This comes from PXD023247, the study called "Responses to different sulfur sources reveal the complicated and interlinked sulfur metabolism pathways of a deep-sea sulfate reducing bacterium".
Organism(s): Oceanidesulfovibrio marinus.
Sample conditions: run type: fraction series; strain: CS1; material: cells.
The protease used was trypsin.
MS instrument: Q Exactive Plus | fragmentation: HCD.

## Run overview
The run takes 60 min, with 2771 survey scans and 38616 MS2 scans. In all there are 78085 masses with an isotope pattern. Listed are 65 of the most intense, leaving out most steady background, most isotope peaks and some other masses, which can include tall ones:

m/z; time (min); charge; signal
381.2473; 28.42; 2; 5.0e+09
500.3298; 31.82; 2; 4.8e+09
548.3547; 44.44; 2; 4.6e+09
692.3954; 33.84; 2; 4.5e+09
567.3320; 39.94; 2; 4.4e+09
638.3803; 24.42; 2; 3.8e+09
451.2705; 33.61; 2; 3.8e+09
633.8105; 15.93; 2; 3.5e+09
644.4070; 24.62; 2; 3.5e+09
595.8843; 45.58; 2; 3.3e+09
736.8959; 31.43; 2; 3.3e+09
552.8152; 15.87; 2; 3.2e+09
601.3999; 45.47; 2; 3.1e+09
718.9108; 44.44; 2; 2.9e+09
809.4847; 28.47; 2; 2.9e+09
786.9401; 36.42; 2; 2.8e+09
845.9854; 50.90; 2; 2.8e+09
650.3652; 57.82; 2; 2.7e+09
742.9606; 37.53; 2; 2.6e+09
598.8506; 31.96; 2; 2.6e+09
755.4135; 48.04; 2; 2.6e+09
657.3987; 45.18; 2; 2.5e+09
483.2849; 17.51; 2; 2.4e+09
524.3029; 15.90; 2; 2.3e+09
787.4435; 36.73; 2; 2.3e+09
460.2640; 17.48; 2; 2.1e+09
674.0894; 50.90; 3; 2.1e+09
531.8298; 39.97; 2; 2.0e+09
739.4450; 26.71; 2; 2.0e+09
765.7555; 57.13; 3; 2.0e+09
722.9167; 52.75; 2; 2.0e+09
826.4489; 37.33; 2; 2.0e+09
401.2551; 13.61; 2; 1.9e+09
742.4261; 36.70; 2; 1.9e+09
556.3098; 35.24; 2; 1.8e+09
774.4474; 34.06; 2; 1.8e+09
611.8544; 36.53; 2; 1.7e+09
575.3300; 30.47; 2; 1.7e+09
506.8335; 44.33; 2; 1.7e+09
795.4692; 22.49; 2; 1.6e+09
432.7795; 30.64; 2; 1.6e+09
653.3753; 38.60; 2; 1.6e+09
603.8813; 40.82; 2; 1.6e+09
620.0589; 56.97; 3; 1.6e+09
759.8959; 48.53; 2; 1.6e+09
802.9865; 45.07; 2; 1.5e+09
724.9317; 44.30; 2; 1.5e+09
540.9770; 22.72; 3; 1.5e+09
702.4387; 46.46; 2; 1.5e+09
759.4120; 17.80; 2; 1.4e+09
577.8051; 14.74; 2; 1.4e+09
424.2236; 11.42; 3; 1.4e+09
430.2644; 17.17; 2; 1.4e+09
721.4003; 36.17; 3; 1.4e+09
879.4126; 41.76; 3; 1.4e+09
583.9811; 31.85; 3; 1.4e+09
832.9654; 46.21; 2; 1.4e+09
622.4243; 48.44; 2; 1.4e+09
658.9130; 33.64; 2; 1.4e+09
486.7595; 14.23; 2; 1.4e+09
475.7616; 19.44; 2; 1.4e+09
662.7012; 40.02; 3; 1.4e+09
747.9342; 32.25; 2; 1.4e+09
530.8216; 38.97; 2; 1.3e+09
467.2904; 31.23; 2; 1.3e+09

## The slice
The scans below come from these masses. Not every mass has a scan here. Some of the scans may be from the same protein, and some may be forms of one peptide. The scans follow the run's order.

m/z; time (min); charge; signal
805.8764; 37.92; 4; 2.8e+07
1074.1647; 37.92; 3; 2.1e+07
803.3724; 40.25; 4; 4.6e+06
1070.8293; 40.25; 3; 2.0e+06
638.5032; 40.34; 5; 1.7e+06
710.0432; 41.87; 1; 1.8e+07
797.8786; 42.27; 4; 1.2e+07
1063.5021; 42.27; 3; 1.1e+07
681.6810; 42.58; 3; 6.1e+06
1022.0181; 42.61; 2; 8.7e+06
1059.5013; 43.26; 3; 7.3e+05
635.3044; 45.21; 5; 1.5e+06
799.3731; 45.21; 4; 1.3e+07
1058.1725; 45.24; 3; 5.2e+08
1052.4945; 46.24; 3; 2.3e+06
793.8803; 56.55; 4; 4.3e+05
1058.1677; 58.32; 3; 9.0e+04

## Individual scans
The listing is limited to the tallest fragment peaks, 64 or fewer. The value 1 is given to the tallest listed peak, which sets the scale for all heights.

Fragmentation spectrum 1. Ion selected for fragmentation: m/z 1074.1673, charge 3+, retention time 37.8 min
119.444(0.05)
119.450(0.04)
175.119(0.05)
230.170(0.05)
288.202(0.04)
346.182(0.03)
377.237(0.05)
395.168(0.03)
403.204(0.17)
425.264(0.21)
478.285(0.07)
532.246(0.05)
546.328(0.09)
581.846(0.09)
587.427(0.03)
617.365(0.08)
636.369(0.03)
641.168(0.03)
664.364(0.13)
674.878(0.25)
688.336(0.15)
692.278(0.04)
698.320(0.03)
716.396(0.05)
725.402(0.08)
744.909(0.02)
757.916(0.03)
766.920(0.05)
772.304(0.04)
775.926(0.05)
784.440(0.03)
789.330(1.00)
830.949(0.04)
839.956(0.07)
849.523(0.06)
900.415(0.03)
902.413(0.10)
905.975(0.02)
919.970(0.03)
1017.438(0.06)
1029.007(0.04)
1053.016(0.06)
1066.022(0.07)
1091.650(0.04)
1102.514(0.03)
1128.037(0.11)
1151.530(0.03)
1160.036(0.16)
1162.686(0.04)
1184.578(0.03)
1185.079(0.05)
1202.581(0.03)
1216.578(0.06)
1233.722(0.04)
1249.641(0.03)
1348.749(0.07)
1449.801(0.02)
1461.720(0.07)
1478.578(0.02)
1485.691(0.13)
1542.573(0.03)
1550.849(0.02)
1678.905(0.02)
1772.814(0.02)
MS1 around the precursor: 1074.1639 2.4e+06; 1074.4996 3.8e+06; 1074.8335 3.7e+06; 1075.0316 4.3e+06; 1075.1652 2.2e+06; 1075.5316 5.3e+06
Proposed sequence: [TMT6plex]-K[TMT6plex]FDIEAADTTQC[Carbamidomethyl]W[Dioxidation]M[Oxidation]DIPC[Carbamidomethyl]EGGNR
Reliability: 0.90
Peak identities: {"y1": 175.119, "whole tag": 230.170, "y3": 346.182, "y7^2+": 395.168, "y4": 403.204, "b3^2+": 425.264, "y5": 532.246, "b5^2+": 546.328, "b6^2+": 581.846, "b1": 587.427, "b7^2+": 617.365, "internal C[Carbamidomethyl]W[Dioxidation]M[Oxidation]D": 641.168, "b8^2+": 674.878, "y6": 692.278, "b9-H2O^2+": 716.396, "b9^2+": 725.402, "b10-H2O^2+": 766.920, "y7-NH3": 772.304, "b10^2+": 775.926, "y7": 789.330, "b11-H2O^2+": 830.949, "b11^2+": 839.956, "b3": 849.523, "y8": 902.413, "b12^2+": 919.970, "y9": 1017.438, "b13^2+": 1029.007, "b5": 1091.650, "b14^2+": 1102.514, "b15-NH3^2+": 1151.530, "b15^2+": 1160.036, "b6": 1162.686, "b16^2+": 1216.578, "b7": 1233.722, "b8": 1348.749, "b9": 1449.801, "y12-CH4SO": 1478.578, "y12": 1542.573, "b10": 1550.849, "b11": 1678.905}

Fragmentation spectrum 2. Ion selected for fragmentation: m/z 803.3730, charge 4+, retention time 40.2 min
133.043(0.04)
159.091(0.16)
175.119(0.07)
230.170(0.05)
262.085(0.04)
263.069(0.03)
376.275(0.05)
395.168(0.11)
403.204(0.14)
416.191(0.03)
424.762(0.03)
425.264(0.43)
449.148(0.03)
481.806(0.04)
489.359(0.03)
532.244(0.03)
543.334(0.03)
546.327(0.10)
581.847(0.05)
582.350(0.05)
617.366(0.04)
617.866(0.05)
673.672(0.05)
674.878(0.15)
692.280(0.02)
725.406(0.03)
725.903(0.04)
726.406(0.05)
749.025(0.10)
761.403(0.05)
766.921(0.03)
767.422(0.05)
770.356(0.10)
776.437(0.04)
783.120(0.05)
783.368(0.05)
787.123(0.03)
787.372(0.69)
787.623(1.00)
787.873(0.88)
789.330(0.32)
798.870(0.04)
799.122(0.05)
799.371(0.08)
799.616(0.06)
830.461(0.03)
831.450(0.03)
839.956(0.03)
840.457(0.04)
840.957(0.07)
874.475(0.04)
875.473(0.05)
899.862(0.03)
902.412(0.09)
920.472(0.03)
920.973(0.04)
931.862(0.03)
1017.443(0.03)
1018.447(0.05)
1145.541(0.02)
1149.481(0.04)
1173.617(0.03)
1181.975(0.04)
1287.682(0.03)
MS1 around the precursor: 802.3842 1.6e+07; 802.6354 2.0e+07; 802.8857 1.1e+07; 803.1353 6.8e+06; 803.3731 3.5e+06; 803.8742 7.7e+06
Relative to scan 1, this peptide measures about 10.02 Da lighter. The peaks in common include scan 1's b11^2+, y1, y4, y5, y6, y7, y7^2+ and y8.
Proposed sequence: [TMT6plex]-K[TMT6plex]FDIEAADTTQC[Carbamidomethyl]WM[Oxidation]DIPC[Carbamidomethyl]EGGNR with a sodium ion in place of a proton (+21.982 Da) (unlocalised)
Reliability: 0.85
Peak identities: {"imm C(cam)": 133.043, "imm W": 159.091, "y1": 175.119, "whole tag": 230.170, "y7^2+": 395.168, "y4": 403.204, "b3^2+": 425.264, "b4^2+": 481.806, "y5": 532.244, "b5^2+": 546.327, "b6^2+": 581.847, "b6^2+ M+1": 582.350, "b7^2+": 617.366, "b7^2+ M+1": 617.866, "b8^2+": 674.878, "y6": 692.280, "b9^2+": 725.406, "b9^2+ M+1": 725.903, "b9^2+ M+2": 726.406, "b10-H2O^2+": 766.921, "b10-H2O^2+ M+1": 767.422, "precursor-CH4SO^4+": 787.372, "precursor-CH4SO^4+ M+1": 787.623, "precursor-CH4SO^4+ M+2": 787.873, "y7": 789.330, "precursor-H2O^4+": 798.870, "precursor-H2O^4+ M+1": 799.122, "precursor-H2O^4+ M+2": 799.371, "precursor-H2O^4+ M+3": 799.616, "b11^2+": 839.956, "b11^2+ M+1": 840.457, "b11^2+ M+2": 840.957, "y15-CH4SO^2+": 899.862, "y8": 902.412, "y15^2+": 931.862}

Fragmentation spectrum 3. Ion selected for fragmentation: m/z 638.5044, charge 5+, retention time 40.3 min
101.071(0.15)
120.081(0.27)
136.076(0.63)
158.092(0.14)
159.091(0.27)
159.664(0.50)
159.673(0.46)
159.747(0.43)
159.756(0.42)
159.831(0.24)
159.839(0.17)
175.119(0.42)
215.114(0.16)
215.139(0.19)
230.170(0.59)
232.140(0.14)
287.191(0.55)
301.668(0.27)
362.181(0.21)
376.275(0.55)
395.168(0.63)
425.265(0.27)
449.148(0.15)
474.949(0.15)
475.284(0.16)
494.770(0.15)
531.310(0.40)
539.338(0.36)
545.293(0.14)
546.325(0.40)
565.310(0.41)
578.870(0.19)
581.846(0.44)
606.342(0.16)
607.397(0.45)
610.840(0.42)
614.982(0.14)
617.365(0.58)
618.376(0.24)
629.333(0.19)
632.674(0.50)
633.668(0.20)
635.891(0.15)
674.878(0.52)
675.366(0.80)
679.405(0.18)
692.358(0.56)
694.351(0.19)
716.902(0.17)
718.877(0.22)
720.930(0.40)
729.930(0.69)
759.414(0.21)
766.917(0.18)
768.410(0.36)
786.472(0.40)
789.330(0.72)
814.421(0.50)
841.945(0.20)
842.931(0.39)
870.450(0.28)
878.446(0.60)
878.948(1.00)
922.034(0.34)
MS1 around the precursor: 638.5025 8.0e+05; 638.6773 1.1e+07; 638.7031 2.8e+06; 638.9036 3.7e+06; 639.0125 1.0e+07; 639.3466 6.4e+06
Relative to scan 2, this peptide measures about 21.98 Da lighter. Shared peaks include scan 2's b3^2+, b5^2+, b6^2+, b7^2+, b8^2+, y1, y7 and y7^2+.
Proposed sequence: [TMT6plex]-K[TMT6plex]FDIEAADTTQC[Carbamidomethyl]WM[Oxidation]DIPC[Carbamidomethyl]EGGNR
Reliability: 0.90
Peak identities: {"imm Q": 101.071, "imm F": 120.081, "y1-NH3": 158.092, "imm W": 159.091, "y1": 175.119, "whole tag": 230.170, "y7^2+": 395.168, "b3^2+": 425.265, "internal WM[Oxidation]D": 449.148, "b5^2+": 546.325, "b6^2+": 581.846, "b7^2+": 617.365, "b8^2+": 674.878, "b10-H2O^2+": 766.917, "y7": 789.330}

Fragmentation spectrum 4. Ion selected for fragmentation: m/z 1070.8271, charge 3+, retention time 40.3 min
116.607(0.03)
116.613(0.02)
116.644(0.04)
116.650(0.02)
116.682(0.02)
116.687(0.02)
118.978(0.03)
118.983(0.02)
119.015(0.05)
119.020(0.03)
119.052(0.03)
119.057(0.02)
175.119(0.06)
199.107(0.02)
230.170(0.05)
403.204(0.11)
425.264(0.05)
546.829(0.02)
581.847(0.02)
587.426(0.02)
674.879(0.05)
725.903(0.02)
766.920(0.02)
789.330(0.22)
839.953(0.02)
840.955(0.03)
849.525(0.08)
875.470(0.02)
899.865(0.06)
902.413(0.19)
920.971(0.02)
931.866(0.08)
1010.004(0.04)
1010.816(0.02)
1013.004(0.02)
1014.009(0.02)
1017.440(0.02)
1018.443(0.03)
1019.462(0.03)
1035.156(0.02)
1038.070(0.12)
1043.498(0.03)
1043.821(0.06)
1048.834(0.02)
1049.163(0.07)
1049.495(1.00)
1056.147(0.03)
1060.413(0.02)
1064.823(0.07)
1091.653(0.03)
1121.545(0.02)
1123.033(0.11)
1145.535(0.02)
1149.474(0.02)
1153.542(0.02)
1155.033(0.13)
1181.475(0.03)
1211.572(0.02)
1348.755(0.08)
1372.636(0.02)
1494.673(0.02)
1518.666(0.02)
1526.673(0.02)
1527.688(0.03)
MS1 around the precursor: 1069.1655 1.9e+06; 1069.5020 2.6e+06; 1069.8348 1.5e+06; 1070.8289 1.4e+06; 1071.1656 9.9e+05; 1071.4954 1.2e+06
The same neutral mass as scan 2, in a different charge state and at about the same time. Recurring here: that scan's b6^2+, b8^2+, b11^2+, y1, y4, y7, y8 and y15^2+.
Proposed sequence: [TMT6plex]-K[TMT6plex]FDIEAADTTQC[Carbamidomethyl]WM[Oxidation]DIPC[Carbamidomethyl]EGGNR plus a sodium ion in place of a proton (+21.982 Da), site not determined
Reliability: 0.90
Peak identities: {"y1": 175.119, "whole tag": 230.170, "y4": 403.204, "b3^2+": 425.264, "b6^2+": 581.847, "b1": 587.426, "b8^2+": 674.879, "b10-H2O^2+": 766.920, "y7": 789.330, "b11^2+": 839.953, "b3": 849.525, "y15-CH4SO^2+": 899.865, "y8": 902.413, "y15^2+": 931.866, "b13^2+": 1013.004, "precursor-CH4SO^3+": 1049.495, "y18^2+": 1060.413, "precursor-H2O^3+": 1064.823, "b5": 1091.653, "y20-CH4SO^2+": 1149.474, "b15^2+": 1155.033, "y20^2+": 1181.475, "b16^2+": 1211.572, "b8": 1348.755, "b22^2+": 1518.666}

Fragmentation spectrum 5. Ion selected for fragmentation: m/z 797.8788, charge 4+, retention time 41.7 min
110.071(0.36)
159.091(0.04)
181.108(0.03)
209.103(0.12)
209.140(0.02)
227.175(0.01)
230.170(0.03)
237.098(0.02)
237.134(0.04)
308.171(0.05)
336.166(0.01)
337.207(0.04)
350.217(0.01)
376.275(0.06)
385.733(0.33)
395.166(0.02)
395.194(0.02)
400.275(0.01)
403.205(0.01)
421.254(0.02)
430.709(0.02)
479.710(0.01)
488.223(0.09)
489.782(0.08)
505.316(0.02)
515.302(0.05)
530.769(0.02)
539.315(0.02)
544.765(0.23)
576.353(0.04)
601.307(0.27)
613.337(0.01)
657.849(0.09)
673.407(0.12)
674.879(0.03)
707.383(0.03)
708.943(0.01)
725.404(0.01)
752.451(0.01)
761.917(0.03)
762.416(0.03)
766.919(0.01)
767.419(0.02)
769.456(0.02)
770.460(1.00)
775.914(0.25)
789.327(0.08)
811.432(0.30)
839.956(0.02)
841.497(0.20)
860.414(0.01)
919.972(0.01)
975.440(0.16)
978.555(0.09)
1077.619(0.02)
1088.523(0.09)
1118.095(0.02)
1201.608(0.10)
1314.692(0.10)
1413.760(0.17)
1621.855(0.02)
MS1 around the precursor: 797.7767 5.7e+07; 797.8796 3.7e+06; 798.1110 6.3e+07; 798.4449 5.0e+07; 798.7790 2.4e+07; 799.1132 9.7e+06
The same neutral mass as scan 3, in a different charge state. The peaks in common include that scan's b8^2+, y7 and y7^2+.
Proposed sequence: [TMT6plex]-K[TMT6plex]FDIEAADTTQC[Carbamidomethyl]WM[Oxidation]DIPC[Carbamidomethyl]EGGNR
Reliability: 0.85
Peak identities: {"imm W": 159.091, "whole tag": 230.170, "y7^2+": 395.166, "y4": 403.205, "b8^2+": 674.879, "b9^2+": 725.404, "b10-H2O^2+": 766.919, "b10-NH3^2+": 767.419, "y7": 789.327, "b11^2+": 839.956, "b12^2+": 919.972}

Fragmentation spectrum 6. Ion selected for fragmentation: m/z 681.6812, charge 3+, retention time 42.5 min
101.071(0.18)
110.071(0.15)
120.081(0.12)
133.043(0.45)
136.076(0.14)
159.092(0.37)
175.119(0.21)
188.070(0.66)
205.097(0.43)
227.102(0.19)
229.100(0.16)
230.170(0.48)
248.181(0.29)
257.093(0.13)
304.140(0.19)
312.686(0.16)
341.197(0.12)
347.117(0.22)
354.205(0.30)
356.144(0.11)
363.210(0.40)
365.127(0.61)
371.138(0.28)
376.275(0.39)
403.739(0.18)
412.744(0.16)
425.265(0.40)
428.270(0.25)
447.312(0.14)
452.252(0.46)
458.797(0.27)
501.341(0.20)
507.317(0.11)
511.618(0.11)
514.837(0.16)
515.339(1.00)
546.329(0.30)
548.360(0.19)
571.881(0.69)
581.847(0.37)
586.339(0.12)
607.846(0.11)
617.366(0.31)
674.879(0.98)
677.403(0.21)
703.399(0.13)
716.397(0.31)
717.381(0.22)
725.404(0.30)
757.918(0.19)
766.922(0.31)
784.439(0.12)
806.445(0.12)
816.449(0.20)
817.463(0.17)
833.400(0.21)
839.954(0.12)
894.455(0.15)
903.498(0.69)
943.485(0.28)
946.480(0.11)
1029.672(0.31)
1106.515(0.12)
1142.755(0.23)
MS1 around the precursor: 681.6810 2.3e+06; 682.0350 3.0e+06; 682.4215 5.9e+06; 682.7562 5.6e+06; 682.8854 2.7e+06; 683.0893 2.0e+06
Against scan 3, the neutral mass is about 1145.46 Da lighter. Shared peaks include scan 3's b3^2+, b5^2+, b6^2+, b7^2+ and b8^2+.
Proposed sequence: [TMT6plex]-K[TMT6plex]FDIEAADTTQC[Carbamidomethyl]W
Reliability: 0.99
Peak identities: {"imm Q": 101.071, "imm F": 120.081, "imm C(cam)": 133.043, "imm W": 159.092, "y1": 205.097, "whole tag": 230.170, "y2-H2O": 347.117, "y2": 365.127, "b3^2+": 425.265, "b5^2+": 546.329, "b6^2+": 581.847, "b7^2+": 617.366, "b8^2+": 674.879, "b9-H2O^2+": 716.397, "b9^2+": 725.404, "b10-H2O^2+": 766.922, "b11^2+": 839.954}

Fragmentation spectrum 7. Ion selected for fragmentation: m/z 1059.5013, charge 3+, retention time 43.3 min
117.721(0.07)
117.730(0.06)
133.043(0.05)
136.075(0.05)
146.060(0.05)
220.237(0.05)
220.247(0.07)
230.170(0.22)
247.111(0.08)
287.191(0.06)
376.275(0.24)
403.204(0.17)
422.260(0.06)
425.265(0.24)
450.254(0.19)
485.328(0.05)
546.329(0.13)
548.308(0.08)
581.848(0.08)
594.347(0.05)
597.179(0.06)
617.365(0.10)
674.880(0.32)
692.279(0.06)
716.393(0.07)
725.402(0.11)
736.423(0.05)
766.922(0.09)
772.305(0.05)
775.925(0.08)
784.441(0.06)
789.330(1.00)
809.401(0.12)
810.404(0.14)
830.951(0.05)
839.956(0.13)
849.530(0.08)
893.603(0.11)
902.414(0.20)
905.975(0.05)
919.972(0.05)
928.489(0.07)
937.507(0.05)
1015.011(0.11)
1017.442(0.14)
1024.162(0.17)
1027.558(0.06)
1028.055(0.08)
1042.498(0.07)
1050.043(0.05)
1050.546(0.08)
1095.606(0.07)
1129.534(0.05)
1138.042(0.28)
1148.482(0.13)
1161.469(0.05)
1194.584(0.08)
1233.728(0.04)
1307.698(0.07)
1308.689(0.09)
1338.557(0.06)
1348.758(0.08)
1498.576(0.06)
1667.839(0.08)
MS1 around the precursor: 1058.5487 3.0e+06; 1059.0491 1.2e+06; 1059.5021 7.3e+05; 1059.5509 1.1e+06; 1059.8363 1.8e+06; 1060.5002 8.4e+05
Compared with scan 3, this peptide measures about 12.00 Da lighter. Shared peaks include that scan's b3^2+, b5^2+, b6^2+, b7^2+, b8^2+ and y7.
Proposed sequence: [TMT6plex]-K[TMT6plex]FDIEAADTTQC[Carbamidomethyl]W[Trp->Kynurenin]MDIPC[Carbamidomethyl]EGGNR
Reliability: 0.90
Peak identities: {"imm C(cam)": 133.043, "whole tag": 230.170, "y4": 403.204, "b3^2+": 425.265, "b5^2+": 546.329, "b6^2+": 581.848, "internal C[Carbamidomethyl]W[Trp->Kynurenin]MD": 597.179, "b7^2+": 617.365, "b8^2+": 674.880, "y6": 692.279, "b9-H2O^2+": 716.393, "b9^2+": 725.402, "b10-H2O^2+": 766.922, "y7-NH3": 772.305, "b10^2+": 775.925, "y7": 789.330, "b11-H2O^2+": 830.951, "b11^2+": 839.956, "b3": 849.530, "y8": 902.414, "b12^2+": 919.972, "b13^2+": 1015.011, "y9": 1017.442, "b15-NH3^2+": 1129.534, "b15^2+": 1138.042, "y10": 1148.482, "b16^2+": 1194.584, "b7": 1233.728, "y11": 1338.557, "b8": 1348.758, "y12": 1498.576}

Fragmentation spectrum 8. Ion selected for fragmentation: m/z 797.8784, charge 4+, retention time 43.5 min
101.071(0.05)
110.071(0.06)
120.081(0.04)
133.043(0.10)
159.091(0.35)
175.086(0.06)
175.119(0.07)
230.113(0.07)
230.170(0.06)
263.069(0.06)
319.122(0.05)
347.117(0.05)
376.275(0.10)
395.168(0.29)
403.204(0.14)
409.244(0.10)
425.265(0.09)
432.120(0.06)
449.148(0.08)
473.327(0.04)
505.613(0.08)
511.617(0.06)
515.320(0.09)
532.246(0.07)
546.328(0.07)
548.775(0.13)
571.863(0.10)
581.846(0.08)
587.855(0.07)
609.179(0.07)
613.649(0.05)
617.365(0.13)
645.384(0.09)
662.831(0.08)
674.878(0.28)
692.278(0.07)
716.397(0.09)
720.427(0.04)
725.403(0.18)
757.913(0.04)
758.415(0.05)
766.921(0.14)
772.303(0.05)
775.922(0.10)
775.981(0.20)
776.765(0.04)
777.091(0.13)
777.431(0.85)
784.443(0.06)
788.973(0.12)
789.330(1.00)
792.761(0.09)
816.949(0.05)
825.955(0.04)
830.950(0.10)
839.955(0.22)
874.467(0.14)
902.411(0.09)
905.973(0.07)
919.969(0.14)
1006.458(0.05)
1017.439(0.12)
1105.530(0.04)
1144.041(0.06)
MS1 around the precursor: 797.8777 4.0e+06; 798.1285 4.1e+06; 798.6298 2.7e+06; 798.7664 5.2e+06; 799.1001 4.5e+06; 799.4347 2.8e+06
The same neutral mass as scan 3, at another charge, but 3 min later. The peaks in common include scan 3's b3^2+, b5^2+, b6^2+, b7^2+, b8^2+, y1, y7 and y7^2+.
Proposed sequence: [TMT6plex]-K[TMT6plex]FDIEAADTTQC[Carbamidomethyl]WM[Oxidation]DIPC[Carbamidomethyl]EGGNR
Reliability: 0.99
Peak identities: {"imm Q": 101.071, "imm F": 120.081, "imm C(cam)": 133.043, "imm W": 159.091, "y1": 175.119, "internal TQ": 230.113, "whole tag": 230.170, "internal M[Oxidation]D": 263.069, "internal C[Carbamidomethyl]W-CO": 319.122, "internal C[Carbamidomethyl]W": 347.117, "y7^2+": 395.168, "y4": 403.204, "b3^2+": 425.265, "internal WM[Oxidation]D": 449.148, "y5": 532.246, "b5^2+": 546.328, "b6^2+": 581.846, "internal C[Carbamidomethyl]WM[Oxidation]D": 609.179, "b7^2+": 617.365, "b8^2+": 674.878, "y6": 692.278, "b9-H2O^2+": 716.397, "b9^2+": 725.403, "b10-H2O^2+": 766.921, "y7-NH3": 772.303, "b10^2+": 775.922, "y7": 789.330, "b11-H2O^2+": 830.950, "b11^2+": 839.955, "y8": 902.411, "b12^2+": 919.969, "y9": 1017.439, "b15^2+": 1144.041}

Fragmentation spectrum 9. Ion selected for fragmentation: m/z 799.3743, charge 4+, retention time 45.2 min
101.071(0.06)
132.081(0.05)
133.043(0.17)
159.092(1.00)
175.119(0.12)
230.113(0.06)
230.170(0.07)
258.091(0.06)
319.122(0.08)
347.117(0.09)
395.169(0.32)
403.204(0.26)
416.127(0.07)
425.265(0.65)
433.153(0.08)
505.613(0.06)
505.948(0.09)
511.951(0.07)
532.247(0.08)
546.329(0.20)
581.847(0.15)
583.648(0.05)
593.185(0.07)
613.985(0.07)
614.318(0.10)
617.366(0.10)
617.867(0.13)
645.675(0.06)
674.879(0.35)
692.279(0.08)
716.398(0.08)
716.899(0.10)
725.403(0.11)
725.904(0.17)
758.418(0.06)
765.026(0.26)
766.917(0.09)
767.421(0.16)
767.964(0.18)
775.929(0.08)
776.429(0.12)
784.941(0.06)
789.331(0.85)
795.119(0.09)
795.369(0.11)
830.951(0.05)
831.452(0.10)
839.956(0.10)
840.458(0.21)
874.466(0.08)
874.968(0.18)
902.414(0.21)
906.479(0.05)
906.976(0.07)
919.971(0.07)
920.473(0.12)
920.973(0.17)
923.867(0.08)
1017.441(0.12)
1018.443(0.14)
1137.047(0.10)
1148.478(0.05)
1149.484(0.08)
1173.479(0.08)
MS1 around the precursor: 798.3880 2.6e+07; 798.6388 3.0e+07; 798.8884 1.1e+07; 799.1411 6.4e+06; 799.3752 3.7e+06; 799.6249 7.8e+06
Proposed sequence: no peptide assigned

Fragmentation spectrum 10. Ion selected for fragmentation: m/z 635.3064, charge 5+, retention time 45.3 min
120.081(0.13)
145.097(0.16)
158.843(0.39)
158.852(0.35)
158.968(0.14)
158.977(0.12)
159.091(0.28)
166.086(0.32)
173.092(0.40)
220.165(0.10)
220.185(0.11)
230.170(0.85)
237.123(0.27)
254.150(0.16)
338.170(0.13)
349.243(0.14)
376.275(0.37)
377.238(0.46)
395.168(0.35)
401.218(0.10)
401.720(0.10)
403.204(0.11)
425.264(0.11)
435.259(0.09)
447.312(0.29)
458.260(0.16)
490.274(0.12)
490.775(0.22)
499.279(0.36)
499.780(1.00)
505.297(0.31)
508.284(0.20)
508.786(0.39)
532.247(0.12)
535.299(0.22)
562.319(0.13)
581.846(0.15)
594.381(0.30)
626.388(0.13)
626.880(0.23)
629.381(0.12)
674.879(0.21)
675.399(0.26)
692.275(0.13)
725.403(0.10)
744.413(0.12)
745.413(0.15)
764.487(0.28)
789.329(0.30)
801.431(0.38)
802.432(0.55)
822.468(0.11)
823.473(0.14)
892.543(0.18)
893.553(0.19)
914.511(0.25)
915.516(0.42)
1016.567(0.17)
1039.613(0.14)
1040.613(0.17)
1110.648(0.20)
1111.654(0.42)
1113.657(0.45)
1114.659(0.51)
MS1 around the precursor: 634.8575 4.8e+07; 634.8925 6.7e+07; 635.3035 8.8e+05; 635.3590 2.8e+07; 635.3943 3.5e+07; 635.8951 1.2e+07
Compared with scan 7, the neutral mass is about 3.99 Da lighter. Recurring here: that scan's b3^2+, b6^2+, b8^2+, b9^2+, y4, y6 and y7.
Proposed sequence: [TMT6plex]-K[TMT6plex]FDIEAADTTQC[Carbamidomethyl]WMDIPC[Carbamidomethyl]EGGNR
Reliability: 0.90
Peak identities: {"imm F": 120.081, "imm W": 159.091, "whole tag": 230.170, "y7^2+": 395.168, "y4": 403.204, "b3^2+": 425.264, "y5": 532.247, "b6^2+": 581.846, "b8^2+": 674.879, "y6": 692.275, "b9^2+": 725.403, "y7": 789.329}

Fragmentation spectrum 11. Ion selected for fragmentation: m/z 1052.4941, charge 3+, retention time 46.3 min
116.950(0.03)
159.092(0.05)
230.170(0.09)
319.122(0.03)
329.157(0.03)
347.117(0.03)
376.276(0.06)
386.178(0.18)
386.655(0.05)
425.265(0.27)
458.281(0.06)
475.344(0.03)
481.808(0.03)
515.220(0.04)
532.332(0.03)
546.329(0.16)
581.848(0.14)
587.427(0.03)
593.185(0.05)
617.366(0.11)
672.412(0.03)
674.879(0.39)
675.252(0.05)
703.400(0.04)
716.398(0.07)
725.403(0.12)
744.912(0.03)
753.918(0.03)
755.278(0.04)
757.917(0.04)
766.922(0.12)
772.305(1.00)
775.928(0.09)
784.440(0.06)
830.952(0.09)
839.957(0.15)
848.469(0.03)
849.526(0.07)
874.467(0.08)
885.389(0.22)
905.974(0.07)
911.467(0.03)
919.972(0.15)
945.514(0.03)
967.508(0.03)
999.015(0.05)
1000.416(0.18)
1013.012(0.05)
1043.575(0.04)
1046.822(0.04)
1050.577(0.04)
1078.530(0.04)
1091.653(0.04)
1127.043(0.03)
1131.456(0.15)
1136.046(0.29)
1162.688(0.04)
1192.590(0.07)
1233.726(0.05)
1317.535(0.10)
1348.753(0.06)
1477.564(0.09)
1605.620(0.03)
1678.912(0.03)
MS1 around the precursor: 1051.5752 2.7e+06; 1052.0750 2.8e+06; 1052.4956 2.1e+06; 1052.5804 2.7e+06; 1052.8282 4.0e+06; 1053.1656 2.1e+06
Relative to scan 10, this peptide measures about 17.04 Da lighter. Shared peaks include that scan's b3^2+, b6^2+, b8^2+ and b9^2+. Shifted by that mass, divided by the ion's charge: that scan's y4 to 386.178, y5 to 515.220, y6 to 675.252, y7 to 772.305, y7^2+ to 386.655.
Proposed sequence: [TMT6plex]-K[TMT6plex]FDIEAADTTQC[Carbamidomethyl]WMDIPC[Carbamidomethyl]EGGN[Ammonia-loss]R
Reliability: 0.70
Peak identities: {"imm W": 159.092, "whole tag": 230.170, "internal C[Carbamidomethyl]W-CO": 319.122, "y3": 329.157, "internal C[Carbamidomethyl]W": 347.117, "y4": 386.178, "y7^2+": 386.655, "b3^2+": 425.265, "b4^2+": 481.808, "y5": 515.220, "b5^2+": 546.329, "b6^2+": 581.848, "b1": 587.427, "internal C[Carbamidomethyl]WMD": 593.185, "b7^2+": 617.366, "b8^2+": 674.879, "y6": 675.252, "b9-H2O^2+": 716.398, "b9^2+": 725.403, "y7-NH3": 755.278, "b10-H2O^2+": 766.922, "y7": 772.305, "b10^2+": 775.928, "b11-H2O^2+": 830.952, "b11^2+": 839.957, "b3": 849.526, "y8": 885.389, "b12-NH3^2+": 911.467, "b12^2+": 919.972, "y9": 1000.416, "b13^2+": 1013.012, "precursor-NH3^3+": 1046.822, "b14^2+": 1078.530, "b5": 1091.653, "b15-H2O^2+": 1127.043, "y10": 1131.456, "b15^2+": 1136.046, "b6": 1162.688, "b16^2+": 1192.590, "b7": 1233.726, "y11": 1317.535, "b8": 1348.753, "y12": 1477.564, "y13": 1605.620, "b11": 1678.912}

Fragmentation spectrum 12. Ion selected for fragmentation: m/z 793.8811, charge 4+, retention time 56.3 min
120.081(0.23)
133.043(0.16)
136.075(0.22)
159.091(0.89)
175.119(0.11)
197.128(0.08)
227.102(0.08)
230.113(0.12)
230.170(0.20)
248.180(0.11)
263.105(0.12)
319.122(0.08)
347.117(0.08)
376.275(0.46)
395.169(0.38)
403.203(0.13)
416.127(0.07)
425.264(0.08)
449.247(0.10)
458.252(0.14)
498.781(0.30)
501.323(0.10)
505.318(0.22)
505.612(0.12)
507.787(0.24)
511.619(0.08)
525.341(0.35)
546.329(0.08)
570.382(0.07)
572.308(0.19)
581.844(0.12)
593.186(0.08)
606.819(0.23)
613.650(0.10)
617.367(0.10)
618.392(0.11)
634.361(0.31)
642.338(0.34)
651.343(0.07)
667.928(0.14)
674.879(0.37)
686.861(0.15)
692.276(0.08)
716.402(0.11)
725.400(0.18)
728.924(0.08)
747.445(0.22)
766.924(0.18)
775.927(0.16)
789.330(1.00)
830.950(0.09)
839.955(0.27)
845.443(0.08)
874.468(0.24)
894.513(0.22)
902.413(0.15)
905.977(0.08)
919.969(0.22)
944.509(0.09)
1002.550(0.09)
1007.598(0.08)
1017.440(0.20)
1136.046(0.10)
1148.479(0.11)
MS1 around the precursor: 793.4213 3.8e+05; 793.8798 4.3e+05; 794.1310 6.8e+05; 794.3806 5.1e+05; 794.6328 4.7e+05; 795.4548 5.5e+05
Same neutral mass as scan 10, at another charge, but 11 min later. Shared peaks include that scan's b3^2+, b6^2+, b8^2+, b9^2+, y4, y6, y7 and y7^2+.
Proposed sequence: [TMT6plex]-K[TMT6plex]FDIEAADTTQC[Carbamidomethyl]WMDIPC[Carbamidomethyl]EGGNR
Reliability: 0.99
Peak identities: {"imm F": 120.081, "imm C(cam)": 133.043, "imm W": 159.091, "y1": 175.119, "internal TQ": 230.113, "whole tag": 230.170, "internal C[Carbamidomethyl]W-CO": 319.122, "internal C[Carbamidomethyl]W": 347.117, "y7^2+": 395.169, "y4": 403.203, "b3^2+": 425.264, "b5^2+": 546.329, "b6^2+": 581.844, "internal C[Carbamidomethyl]WMD": 593.186, "b7^2+": 617.367, "b8^2+": 674.879, "y6": 692.276, "b9-H2O^2+": 716.402, "b9^2+": 725.400, "b10-H2O^2+": 766.924, "b10^2+": 775.927, "y7": 789.330, "b11-H2O^2+": 830.950, "b11^2+": 839.955, "y8": 902.413, "b12^2+": 919.969, "y9": 1017.440, "b15^2+": 1136.046, "y10": 1148.479}

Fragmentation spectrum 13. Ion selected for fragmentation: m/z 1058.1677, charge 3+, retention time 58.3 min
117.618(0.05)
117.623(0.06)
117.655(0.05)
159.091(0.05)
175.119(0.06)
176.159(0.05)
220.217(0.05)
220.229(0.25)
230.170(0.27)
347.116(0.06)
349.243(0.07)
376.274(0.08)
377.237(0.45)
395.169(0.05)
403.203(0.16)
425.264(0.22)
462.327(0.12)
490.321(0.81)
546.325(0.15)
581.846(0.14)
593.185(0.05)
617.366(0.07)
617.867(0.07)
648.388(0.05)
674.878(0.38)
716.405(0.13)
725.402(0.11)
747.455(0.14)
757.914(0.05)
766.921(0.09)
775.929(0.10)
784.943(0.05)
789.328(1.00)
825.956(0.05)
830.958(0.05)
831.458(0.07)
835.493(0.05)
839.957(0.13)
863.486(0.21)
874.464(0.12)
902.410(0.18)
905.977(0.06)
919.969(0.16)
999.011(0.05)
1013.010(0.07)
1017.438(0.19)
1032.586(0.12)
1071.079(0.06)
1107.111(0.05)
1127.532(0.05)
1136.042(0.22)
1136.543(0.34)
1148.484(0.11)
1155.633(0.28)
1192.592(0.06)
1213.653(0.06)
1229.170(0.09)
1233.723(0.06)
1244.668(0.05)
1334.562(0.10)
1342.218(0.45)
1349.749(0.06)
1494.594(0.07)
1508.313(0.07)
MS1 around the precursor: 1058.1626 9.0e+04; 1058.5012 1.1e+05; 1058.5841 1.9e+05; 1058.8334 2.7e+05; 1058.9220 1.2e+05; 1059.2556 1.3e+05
Same neutral mass as scan 12, at another charge, but 2 min later. The peaks in common include scan 12's b15^2+, y1, y4, y7, y7^2+, y8, y9 and y10.
Proposed sequence: [TMT6plex]-K[TMT6plex]FDIEAADTTQC[Carbamidomethyl]WMDIPC[Carbamidomethyl]EGGNR
Reliability: 0.99
Peak identities: {"imm W": 159.091, "y1": 175.119, "whole tag": 230.170, "internal C[Carbamidomethyl]W": 347.116, "y7^2+": 395.169, "y4": 403.203, "b3^2+": 425.264, "b5^2+": 546.325, "b6^2+": 581.846, "internal C[Carbamidomethyl]WMD": 593.185, "b7^2+": 617.366, "b7^2+ M+1": 617.867, "b8^2+": 674.878, "b9-H2O^2+": 716.405, "b9^2+": 725.402, "b10-H2O^2+": 766.921, "b10^2+": 775.929, "y7": 789.328, "b11-H2O^2+": 830.958, "b11-H2O^2+ M+1": 831.458, "b11^2+": 839.957, "y8": 902.410, "b12^2+": 919.969, "b13^2+": 1013.010, "y9": 1017.438, "b15-NH3^2+": 1127.532, "b15^2+": 1136.042, "b15^2+ M+1": 1136.543, "y10": 1148.484, "b16^2+": 1192.592, "b7": 1233.723, "y11": 1334.562, "y12": 1494.594}

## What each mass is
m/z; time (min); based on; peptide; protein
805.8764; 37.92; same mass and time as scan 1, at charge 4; [TMT6plex]-K[TMT6plex]FDIEAADTTQC[Carbamidomethyl]W[Dioxidation]M[Oxidation]DIPC[Carbamidomethyl]EGGNR; aprB
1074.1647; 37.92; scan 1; [TMT6plex]-K[TMT6plex]FDIEAADTTQC[Carbamidomethyl]W[Dioxidation]M[Oxidation]DIPC[Carbamidomethyl]EGGNR; aprB
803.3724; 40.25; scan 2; [TMT6plex]-K[TMT6plex]FDIEAADTTQC[Carbamidomethyl]WM[Oxidation]DIPC[Carbamidomethyl]EGGNR, carrying a sodium ion in place of a proton (+21.982 Da) at an undetermined site; aprB
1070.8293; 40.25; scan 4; [TMT6plex]-K[TMT6plex]FDIEAADTTQC[Carbamidomethyl]WM[Oxidation]DIPC[Carbamidomethyl]EGGNR plus a sodium ion in place of a proton (+21.982 Da), site not determined; aprB
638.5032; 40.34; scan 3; [TMT6plex]-K[TMT6plex]FDIEAADTTQC[Carbamidomethyl]WM[Oxidation]DIPC[Carbamidomethyl]EGGNR; aprB
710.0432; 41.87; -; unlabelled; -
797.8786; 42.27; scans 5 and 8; [TMT6plex]-K[TMT6plex]FDIEAADTTQC[Carbamidomethyl]WM[Oxidation]DIPC[Carbamidomethyl]EGGNR; aprB
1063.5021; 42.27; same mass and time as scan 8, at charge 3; [TMT6plex]-K[TMT6plex]FDIEAADTTQC[Carbamidomethyl]WM[Oxidation]DIPC[Carbamidomethyl]EGGNR; aprB
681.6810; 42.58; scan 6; [TMT6plex]-K[TMT6plex]FDIEAADTTQC[Carbamidomethyl]W; aprB
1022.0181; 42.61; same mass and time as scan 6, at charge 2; [TMT6plex]-K[TMT6plex]FDIEAADTTQC[Carbamidomethyl]W; aprB
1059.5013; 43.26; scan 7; [TMT6plex]-K[TMT6plex]FDIEAADTTQC[Carbamidomethyl]W[Trp->Kynurenin]MDIPC[Carbamidomethyl]EGGNR; aprB
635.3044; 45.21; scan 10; [TMT6plex]-K[TMT6plex]FDIEAADTTQC[Carbamidomethyl]WMDIPC[Carbamidomethyl]EGGNR; aprB
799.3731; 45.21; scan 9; unlabelled; -
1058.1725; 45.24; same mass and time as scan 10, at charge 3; [TMT6plex]-K[TMT6plex]FDIEAADTTQC[Carbamidomethyl]WMDIPC[Carbamidomethyl]EGGNR; aprB
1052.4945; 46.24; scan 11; [TMT6plex]-K[TMT6plex]FDIEAADTTQC[Carbamidomethyl]WMDIPC[Carbamidomethyl]EGGN[Ammonia-loss]R (uncertain); aprB, if the peptide is right
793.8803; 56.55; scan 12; [TMT6plex]-K[TMT6plex]FDIEAADTTQC[Carbamidomethyl]WMDIPC[Carbamidomethyl]EGGNR; aprB
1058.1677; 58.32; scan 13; [TMT6plex]-K[TMT6plex]FDIEAADTTQC[Carbamidomethyl]WMDIPC[Carbamidomethyl]EGGNR; aprB

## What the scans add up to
- Scans 1, 2, 3, 4, 5, 6, 7, 8, 10, 12 and 13: 2 peptides of Adenylyl-sulfate reductase subunit beta (aprB, A0A6P1ZM66). These scans cover residues 145-167 of its 167 residues. Scan 11 may belong here too.